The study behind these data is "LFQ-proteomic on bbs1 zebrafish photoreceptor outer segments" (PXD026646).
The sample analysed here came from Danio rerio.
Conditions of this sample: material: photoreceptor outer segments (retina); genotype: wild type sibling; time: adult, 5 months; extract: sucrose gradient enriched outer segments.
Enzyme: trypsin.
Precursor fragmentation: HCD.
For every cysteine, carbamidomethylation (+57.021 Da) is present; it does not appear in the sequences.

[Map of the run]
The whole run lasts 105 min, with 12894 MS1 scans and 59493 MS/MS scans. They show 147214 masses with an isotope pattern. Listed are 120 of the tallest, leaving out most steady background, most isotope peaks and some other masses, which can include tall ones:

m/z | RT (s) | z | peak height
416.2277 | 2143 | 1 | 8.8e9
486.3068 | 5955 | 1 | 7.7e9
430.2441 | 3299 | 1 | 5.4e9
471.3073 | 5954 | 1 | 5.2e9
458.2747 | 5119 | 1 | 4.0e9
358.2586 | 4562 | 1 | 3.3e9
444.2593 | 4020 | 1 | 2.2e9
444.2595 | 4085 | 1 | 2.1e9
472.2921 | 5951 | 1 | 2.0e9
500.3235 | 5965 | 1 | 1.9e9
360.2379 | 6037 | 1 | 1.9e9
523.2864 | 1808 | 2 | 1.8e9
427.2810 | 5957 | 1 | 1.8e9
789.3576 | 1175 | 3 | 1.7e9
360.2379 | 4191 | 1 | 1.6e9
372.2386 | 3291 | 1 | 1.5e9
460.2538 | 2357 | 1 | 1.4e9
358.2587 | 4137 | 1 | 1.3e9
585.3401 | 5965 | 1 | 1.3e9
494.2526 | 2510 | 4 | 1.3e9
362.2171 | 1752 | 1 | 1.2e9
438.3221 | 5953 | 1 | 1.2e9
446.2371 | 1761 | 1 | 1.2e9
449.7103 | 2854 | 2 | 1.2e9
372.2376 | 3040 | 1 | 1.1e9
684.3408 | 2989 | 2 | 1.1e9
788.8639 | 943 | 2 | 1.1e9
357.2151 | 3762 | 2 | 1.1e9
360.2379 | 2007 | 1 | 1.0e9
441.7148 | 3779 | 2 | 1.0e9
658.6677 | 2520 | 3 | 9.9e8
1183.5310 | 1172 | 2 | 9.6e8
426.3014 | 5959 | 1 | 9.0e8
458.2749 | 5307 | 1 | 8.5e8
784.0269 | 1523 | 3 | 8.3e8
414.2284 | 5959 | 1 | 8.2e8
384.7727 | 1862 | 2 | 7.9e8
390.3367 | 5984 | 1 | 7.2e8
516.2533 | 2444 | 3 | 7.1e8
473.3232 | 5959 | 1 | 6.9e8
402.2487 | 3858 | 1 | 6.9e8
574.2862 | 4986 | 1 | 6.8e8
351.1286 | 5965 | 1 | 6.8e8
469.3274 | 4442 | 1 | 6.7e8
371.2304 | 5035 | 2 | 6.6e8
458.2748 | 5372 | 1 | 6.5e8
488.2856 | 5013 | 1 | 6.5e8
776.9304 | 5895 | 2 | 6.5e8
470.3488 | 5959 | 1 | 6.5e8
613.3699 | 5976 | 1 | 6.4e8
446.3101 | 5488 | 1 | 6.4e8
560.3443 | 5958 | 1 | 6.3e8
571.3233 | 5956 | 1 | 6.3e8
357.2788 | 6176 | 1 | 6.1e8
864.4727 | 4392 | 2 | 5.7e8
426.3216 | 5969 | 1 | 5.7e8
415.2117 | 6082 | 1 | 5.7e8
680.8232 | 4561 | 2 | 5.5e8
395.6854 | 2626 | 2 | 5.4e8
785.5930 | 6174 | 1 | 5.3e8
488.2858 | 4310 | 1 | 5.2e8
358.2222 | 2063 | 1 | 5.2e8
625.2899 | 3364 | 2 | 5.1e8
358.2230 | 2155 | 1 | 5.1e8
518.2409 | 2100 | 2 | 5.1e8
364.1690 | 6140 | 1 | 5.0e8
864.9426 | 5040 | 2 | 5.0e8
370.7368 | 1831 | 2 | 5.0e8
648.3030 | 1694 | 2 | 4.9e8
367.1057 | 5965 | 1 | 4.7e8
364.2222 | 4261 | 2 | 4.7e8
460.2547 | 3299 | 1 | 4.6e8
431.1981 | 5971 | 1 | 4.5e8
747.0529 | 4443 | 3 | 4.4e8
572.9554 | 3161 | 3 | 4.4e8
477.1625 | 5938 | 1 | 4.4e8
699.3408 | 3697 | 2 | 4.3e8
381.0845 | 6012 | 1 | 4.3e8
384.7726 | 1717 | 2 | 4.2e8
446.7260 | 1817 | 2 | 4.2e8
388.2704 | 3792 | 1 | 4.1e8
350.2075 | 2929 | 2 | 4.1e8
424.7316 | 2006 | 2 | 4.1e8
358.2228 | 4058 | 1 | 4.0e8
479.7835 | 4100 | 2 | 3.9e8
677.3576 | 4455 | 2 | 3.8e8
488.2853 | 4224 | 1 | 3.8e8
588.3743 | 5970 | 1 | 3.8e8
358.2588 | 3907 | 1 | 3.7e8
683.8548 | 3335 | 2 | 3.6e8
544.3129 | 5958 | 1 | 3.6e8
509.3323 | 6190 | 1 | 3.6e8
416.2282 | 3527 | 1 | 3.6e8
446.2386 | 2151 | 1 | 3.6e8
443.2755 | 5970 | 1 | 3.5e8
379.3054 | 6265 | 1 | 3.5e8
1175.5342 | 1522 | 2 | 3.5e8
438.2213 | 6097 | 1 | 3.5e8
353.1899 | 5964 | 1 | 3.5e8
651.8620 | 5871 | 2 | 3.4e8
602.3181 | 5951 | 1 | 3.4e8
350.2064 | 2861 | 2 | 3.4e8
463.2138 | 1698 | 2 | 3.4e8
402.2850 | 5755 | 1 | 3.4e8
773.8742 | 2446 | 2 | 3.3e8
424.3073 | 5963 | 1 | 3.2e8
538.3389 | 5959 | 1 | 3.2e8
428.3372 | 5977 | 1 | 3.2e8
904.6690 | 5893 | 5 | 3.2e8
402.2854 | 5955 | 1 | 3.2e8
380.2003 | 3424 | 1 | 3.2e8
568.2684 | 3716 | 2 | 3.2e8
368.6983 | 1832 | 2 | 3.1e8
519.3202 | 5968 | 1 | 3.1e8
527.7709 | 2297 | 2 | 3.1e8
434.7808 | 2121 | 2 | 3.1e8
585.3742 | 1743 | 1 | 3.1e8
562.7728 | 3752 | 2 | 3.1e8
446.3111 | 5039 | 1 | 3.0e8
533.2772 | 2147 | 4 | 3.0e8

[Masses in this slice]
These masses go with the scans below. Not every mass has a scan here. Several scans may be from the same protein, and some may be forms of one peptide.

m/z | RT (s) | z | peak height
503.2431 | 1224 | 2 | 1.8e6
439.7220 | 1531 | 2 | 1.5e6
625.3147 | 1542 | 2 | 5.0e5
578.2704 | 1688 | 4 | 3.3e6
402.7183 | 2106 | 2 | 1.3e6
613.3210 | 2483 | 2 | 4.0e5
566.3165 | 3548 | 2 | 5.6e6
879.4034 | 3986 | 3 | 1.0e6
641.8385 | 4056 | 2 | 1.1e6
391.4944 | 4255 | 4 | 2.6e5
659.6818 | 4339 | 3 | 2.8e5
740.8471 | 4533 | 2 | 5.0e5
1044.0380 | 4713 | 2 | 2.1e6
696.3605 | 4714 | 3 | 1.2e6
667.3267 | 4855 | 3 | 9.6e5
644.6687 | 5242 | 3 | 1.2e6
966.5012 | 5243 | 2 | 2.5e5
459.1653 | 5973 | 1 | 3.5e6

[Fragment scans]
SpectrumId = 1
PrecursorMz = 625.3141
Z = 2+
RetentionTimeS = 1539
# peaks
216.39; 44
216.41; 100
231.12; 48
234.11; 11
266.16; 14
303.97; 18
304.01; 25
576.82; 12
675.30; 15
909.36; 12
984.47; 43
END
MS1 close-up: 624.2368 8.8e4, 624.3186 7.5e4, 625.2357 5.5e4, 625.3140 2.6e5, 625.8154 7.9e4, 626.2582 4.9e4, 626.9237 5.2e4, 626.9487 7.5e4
Proposed sequence: KHPGEYIDYK
Confidence in the match: low
Other contenders: none in contention
Labelled peaks: 984.47 = y8, 266.16 = b2

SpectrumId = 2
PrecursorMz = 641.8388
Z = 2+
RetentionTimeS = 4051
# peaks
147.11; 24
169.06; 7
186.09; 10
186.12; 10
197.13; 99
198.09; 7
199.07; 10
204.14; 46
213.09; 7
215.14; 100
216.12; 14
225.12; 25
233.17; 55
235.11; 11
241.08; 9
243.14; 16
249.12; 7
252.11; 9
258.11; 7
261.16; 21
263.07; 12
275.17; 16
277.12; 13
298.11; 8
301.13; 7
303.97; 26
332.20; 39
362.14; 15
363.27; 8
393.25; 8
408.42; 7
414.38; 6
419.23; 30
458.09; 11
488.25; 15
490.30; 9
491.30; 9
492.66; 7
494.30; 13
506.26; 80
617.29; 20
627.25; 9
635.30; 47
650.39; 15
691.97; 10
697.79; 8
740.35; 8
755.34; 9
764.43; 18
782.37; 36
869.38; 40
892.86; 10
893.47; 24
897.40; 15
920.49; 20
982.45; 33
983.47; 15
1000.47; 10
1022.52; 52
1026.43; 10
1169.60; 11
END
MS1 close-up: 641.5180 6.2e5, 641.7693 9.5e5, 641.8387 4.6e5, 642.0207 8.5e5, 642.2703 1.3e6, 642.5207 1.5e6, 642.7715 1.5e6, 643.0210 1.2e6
Proposed sequence: LFEENGVTFVK
Confidence in the match: high
Other contenders: none in contention
Labelled peaks: 147.11 = y1, 393.25 = y3, 494.30 = y4, 650.39 = y6, 764.43 = y7, 893.47 = y8, 1022.52 = y9, 1169.60 = y10, 261.16 = b2, 233.17 = a2

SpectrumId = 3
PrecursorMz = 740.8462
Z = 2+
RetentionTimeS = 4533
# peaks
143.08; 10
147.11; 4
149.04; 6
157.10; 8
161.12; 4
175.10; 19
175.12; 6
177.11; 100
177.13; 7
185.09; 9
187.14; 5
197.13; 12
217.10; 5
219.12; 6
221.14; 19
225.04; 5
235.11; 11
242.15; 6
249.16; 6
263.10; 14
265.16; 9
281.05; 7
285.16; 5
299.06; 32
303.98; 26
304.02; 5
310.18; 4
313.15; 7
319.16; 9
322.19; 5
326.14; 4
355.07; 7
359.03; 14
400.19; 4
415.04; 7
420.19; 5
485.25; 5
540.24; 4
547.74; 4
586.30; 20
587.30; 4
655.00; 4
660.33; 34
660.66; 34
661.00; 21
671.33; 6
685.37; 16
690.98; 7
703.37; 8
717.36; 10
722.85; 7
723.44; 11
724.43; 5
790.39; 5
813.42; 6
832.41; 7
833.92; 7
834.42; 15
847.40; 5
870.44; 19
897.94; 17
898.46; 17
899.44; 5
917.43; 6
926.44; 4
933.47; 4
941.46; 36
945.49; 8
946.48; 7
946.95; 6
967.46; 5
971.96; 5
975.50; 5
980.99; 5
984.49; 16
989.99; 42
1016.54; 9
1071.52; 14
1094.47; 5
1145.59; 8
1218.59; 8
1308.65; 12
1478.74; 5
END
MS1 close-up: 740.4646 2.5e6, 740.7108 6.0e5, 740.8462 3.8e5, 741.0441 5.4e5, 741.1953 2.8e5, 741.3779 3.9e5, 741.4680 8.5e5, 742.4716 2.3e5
Proposed sequence: FDFSNGQVTYFR
Confidence in the match: high
Other contenders: none in contention
Labelled peaks: 175.12 = y1, 322.19 = y2, 485.25 = y3, 586.30 = y4, 685.37 = y5, 813.42 = y6, 870.44 = y7, 984.49 = y8, 1071.52 = y9, 1218.59 = y10, 263.10 = b2, 967.46 = y8-17, 235.11 = a2

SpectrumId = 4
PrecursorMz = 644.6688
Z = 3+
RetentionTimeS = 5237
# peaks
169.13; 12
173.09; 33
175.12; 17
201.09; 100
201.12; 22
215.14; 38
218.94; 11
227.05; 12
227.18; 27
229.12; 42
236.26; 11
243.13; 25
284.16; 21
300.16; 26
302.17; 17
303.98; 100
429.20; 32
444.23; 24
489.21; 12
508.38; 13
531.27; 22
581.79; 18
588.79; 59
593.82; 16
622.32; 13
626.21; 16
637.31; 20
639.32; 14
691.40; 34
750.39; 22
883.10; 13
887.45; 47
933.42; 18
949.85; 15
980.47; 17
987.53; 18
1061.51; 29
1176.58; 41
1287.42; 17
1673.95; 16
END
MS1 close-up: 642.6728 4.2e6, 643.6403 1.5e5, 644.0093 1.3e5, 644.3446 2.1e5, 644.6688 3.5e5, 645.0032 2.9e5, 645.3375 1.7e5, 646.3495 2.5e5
Proposed sequence: AEVEILTPVTFHGMYKP
Confidence in the match: fairly high
Other contenders: none in contention
Labelled peaks: 980.47 = y8, 1176.58 = y10, 588.79 = y10^2, 639.32 = y11^2, 201.09 = b2, 300.16 = b3, 429.20 = b4, 1061.51 = y9-18, 531.27 = y9-18^2, 173.09 = a2

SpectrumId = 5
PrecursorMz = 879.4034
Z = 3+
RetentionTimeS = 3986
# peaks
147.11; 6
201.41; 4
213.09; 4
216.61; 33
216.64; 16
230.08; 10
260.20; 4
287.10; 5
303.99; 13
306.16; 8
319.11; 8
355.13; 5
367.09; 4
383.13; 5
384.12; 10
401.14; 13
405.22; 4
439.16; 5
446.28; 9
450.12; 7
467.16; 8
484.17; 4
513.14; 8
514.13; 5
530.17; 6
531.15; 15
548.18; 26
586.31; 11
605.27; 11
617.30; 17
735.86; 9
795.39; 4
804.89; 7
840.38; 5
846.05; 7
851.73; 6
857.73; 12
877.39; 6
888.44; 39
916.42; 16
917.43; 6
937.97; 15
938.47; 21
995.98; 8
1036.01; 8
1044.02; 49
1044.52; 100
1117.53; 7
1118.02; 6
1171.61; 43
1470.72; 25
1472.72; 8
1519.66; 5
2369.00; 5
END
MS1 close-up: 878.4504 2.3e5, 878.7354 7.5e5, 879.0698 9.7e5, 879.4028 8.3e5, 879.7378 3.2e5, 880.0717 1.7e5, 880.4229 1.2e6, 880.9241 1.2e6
Proposed sequence: no reliable match

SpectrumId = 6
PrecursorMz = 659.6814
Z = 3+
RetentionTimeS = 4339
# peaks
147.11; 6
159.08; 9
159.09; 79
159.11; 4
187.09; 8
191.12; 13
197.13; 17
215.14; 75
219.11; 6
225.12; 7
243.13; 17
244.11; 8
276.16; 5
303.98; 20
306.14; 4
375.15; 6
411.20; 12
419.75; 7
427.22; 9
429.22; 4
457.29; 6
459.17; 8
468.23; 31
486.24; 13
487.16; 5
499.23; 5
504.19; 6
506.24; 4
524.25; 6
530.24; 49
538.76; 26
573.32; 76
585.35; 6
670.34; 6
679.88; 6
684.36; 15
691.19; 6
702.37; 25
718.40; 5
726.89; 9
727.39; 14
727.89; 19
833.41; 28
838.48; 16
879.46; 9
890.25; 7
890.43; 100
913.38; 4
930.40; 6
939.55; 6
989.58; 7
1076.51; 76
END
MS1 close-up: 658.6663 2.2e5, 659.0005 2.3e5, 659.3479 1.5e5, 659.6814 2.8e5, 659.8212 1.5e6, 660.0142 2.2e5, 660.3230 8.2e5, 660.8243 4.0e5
Proposed sequence: AFTGFIVDADTPGVQPGRK with an M+1 precursor
Confidence in the match: fairly high
Other contenders: none in contention
Labelled peaks: 147.11 = y1, 457.29 = y4, 585.35 = y5, 838.48 = y8, 419.75 = y8^2, 670.34 = y13^2, 726.89 = y14^2, 879.46 = y17^2, 219.11 = b2, 524.25 = b5, 506.24 = b5-18, 718.40 = b7-18, 833.41 = b8-18, 191.12 = a2, 727.39 = y14^2 isotope, 727.89 = y14^2 2nd isotope

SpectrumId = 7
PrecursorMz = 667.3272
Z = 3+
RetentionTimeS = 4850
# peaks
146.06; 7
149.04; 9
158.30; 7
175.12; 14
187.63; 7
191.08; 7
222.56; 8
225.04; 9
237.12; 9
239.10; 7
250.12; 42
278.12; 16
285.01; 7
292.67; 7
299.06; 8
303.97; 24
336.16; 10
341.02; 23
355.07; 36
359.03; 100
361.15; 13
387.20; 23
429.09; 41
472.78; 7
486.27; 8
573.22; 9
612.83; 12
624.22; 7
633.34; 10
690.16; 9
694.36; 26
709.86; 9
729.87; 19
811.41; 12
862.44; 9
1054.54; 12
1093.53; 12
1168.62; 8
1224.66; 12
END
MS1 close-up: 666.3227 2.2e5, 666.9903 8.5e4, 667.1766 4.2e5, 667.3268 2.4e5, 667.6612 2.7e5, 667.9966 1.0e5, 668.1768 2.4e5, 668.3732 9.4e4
Proposed sequence: NYTYAYGLGLNHFVPDR
Confidence in the match: high
Other contenders: none in contention
Labelled peaks: 175.12 = y1, 387.20 = y3, 486.27 = y4, 633.34 = y5, 1054.54 = y9, 1224.66 = y11, 612.83 = y11^2, 694.36 = y12^2, 729.87 = y13^2, 811.41 = y14^2, 278.12 = b2, 361.15 = b3-18, 250.12 = a2, 336.16 = internal TYA

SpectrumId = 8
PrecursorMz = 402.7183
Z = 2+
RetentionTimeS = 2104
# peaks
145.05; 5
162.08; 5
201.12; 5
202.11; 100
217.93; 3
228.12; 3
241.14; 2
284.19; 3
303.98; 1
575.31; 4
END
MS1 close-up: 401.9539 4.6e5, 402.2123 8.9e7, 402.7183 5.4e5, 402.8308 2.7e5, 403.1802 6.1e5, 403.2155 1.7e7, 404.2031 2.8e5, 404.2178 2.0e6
Proposed sequence: DLSEIAR with an M+1 precursor
Confidence in the match: low
Other contenders: none in contention
Labelled peaks: 575.31 = y5, 201.12 = a2

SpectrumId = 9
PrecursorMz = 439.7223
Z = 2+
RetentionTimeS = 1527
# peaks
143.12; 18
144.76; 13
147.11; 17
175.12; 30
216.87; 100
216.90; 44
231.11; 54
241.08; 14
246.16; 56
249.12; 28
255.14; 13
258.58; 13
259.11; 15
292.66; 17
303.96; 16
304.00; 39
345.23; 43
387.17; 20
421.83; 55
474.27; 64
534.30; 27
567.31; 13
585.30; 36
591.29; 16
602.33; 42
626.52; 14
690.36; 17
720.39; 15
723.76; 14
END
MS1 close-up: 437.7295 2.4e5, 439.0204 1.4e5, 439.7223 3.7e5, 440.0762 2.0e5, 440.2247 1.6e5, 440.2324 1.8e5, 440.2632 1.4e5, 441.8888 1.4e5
Proposed sequence: EFQEVAR
Confidence in the match: high
Other contenders: none in contention
Labelled peaks: 175.12 = y1, 246.16 = y2, 345.23 = y3, 474.27 = y4, 602.33 = y5, 585.30 = y5-17, 292.66 = y5-18^2, 259.11 = b2-18, 387.17 = b3-18, 249.12 = a2

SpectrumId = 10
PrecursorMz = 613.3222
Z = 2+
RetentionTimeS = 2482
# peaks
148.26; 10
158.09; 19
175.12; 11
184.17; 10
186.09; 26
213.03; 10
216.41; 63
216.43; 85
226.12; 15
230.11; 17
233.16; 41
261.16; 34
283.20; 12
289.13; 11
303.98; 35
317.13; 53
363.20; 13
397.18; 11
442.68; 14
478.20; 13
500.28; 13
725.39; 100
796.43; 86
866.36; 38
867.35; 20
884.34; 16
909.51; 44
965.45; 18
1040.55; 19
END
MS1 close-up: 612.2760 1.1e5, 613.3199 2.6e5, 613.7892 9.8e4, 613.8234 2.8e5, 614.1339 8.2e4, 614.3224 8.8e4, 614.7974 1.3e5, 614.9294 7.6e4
Proposed sequence: NAMIAPQPEVR
Confidence in the match: high
Other contenders: none in contention
Labelled peaks: 175.12 = y1, 500.28 = y4, 725.39 = y6, 363.20 = y6^2, 796.43 = y7, 909.51 = y8, 1040.55 = y9, 186.09 = b2, 317.13 = b3, 158.09 = a2, 289.13 = a3, 226.12 = internal PQ

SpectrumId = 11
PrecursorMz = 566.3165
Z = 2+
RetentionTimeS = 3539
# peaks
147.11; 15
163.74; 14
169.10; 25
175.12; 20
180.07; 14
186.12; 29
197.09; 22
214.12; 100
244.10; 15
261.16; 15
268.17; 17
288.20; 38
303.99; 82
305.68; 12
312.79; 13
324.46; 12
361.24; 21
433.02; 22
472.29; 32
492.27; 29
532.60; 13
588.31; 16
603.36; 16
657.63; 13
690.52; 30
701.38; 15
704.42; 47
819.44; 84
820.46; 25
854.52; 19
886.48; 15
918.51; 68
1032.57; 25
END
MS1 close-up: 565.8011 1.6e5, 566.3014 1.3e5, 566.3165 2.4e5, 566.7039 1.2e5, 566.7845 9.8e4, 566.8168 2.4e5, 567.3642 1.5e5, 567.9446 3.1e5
Proposed sequence: VNVDTLETLK
Confidence in the match: high
Other contenders: none in contention
Labelled peaks: 147.11 = y1, 361.24 = y3, 603.36 = y5, 704.42 = y6, 819.44 = y7, 918.51 = y8, 214.12 = b2, 197.09 = b2-17, 186.12 = a2

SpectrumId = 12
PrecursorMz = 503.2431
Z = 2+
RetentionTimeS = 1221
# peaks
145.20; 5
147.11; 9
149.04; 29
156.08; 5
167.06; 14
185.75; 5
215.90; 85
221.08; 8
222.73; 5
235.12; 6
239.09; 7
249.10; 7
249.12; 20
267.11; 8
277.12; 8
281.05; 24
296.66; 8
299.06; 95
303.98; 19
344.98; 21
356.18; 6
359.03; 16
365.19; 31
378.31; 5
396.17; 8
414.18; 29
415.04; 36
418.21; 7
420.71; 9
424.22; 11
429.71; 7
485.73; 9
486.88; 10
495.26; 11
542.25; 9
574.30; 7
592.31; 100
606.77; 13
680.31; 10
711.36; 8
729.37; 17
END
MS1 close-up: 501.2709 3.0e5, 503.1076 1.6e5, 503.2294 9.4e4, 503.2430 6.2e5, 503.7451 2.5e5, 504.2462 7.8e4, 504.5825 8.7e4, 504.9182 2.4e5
Proposed sequence: FEHPAGGYK
Confidence in the match: high
Other contenders: none in contention
Labelled peaks: 147.11 = y1, 424.22 = y4, 495.26 = y5, 592.31 = y6, 296.66 = y6^2, 729.37 = y7, 365.19 = y7^2, 429.71 = y8^2, 277.12 = b2, 414.18 = b3, 420.71 = y8-18^2, 396.17 = b3-18, 249.12 = a2

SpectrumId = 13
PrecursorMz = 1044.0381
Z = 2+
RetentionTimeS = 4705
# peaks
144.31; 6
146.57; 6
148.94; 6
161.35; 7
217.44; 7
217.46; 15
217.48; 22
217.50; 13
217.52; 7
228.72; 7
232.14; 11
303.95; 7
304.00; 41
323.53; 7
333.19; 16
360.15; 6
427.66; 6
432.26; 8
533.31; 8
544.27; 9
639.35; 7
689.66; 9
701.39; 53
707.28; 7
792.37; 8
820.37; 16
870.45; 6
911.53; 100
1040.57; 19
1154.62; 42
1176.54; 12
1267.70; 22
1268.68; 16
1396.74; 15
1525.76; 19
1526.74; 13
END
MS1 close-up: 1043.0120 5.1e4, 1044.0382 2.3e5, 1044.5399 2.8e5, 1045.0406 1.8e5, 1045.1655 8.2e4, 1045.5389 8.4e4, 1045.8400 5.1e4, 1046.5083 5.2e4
Proposed sequence: IFETAEELNEPLPATVTGR
Confidence in the match: high
Other contenders: none in contention
Labelled peaks: 232.14 = y2, 333.19 = y3, 432.26 = y4, 533.31 = y5, 701.39 = y7, 911.53 = y9, 1040.57 = y10, 1154.62 = y11, 1267.70 = y12, 1396.74 = y13, 820.37 = b7, 1176.54 = b10, 544.27 = b5-18, 792.37 = a7

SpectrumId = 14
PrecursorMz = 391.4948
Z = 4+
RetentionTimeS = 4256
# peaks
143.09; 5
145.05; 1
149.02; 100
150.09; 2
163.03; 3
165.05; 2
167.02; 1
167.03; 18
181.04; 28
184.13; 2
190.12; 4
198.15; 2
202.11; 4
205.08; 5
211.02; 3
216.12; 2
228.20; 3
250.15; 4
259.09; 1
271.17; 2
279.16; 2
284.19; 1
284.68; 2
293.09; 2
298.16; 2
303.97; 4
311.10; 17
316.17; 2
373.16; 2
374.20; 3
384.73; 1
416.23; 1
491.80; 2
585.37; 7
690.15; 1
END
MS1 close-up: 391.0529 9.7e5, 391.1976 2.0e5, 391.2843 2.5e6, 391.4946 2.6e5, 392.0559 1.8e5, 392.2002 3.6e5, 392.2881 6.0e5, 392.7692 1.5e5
Proposed sequence: unknown

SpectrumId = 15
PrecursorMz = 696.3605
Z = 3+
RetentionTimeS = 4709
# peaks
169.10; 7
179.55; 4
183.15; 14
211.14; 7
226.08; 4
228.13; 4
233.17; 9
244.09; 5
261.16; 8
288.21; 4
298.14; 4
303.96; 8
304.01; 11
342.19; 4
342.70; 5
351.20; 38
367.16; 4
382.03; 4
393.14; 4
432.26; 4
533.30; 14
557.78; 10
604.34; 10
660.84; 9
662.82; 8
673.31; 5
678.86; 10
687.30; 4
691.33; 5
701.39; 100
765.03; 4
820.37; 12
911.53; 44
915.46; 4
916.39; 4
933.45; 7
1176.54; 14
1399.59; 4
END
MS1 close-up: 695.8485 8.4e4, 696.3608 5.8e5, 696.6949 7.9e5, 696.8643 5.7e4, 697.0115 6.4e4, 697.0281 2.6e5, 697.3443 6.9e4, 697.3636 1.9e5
Same neutral mass as scan 13, in a different charge state and at about the same time. Shared peaks include that scan's b7, b10, y4, y5, y7 and y9.
Proposed sequence: IFETAEELNEPLPATVTGR
Confidence in the match: high
Other contenders: none in contention
Labelled peaks: 432.26 = y4, 533.30 = y5, 604.34 = y6, 701.39 = y7, 351.20 = y7^2, 911.53 = y9, 261.16 = b2, 691.33 = b6, 820.37 = b7, 933.45 = b8, 1176.54 = b10, 342.19 = y7-18^2, 673.31 = b6-18, 233.17 = a2, 169.10 = internal PA, 183.15 = internal PL-28, 211.14 = internal PL, 226.08 = internal NE-18, 228.13 = internal LN, 244.09 = internal NE

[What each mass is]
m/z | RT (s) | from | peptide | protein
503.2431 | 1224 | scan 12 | FEHPAGGYK | rpe65a
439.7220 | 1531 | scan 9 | EFQEVAR | acadm
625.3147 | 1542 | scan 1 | KHPGEYIDYK (uncertain) | rpe65a, if the peptide is right
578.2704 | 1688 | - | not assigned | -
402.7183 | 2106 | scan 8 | DLSEIAR with an M+1 precursor (uncertain) | rpe65a, if the peptide is right
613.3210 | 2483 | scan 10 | NAMIAPQPEVR | rpe65a
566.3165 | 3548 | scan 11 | VNVDTLETLK | rpe65a
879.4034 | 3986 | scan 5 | not assigned | -
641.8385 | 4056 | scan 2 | LFEENGVTFVK | glo1
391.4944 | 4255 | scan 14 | not assigned | -
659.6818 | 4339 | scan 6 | AFTGFIVDADTPGVQPGRK with an M+1 precursor | acadm
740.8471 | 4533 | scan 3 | FDFSNGQVTYFR | rpe65a
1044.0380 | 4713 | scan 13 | IFETAEELNEPLPATVTGR | rpe65a
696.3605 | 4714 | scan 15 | IFETAEELNEPLPATVTGR | rpe65a
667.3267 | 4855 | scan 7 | NYTYAYGLGLNHFVPDR | rpe65a
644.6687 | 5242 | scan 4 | AEVEILTPVTFHGMYKP | rpe65a
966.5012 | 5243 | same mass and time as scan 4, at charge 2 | AEVEILTPVTFHGMYKP | rpe65a
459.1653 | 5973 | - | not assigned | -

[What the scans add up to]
- Scans 3, 4, 7, 10, 11, 12, 13 and 15: 7 peptides of Retinoid isomerohydrolase (rpe65a, Q6PBW5). These scans cover residues 5-13, 15-33, 70-81, 155-164, 356-366, 430-446 and 515-531 of its 531 residues. Scans 1 and 8 may belong here too.
- Scans 6 and 9: 2 peptides of Medium-chain specific acyl-CoA dehydrogenase, mitochondrial (acadm, A2CG95). These scans cover residues 52-58 and 223-241 of its 426 residues.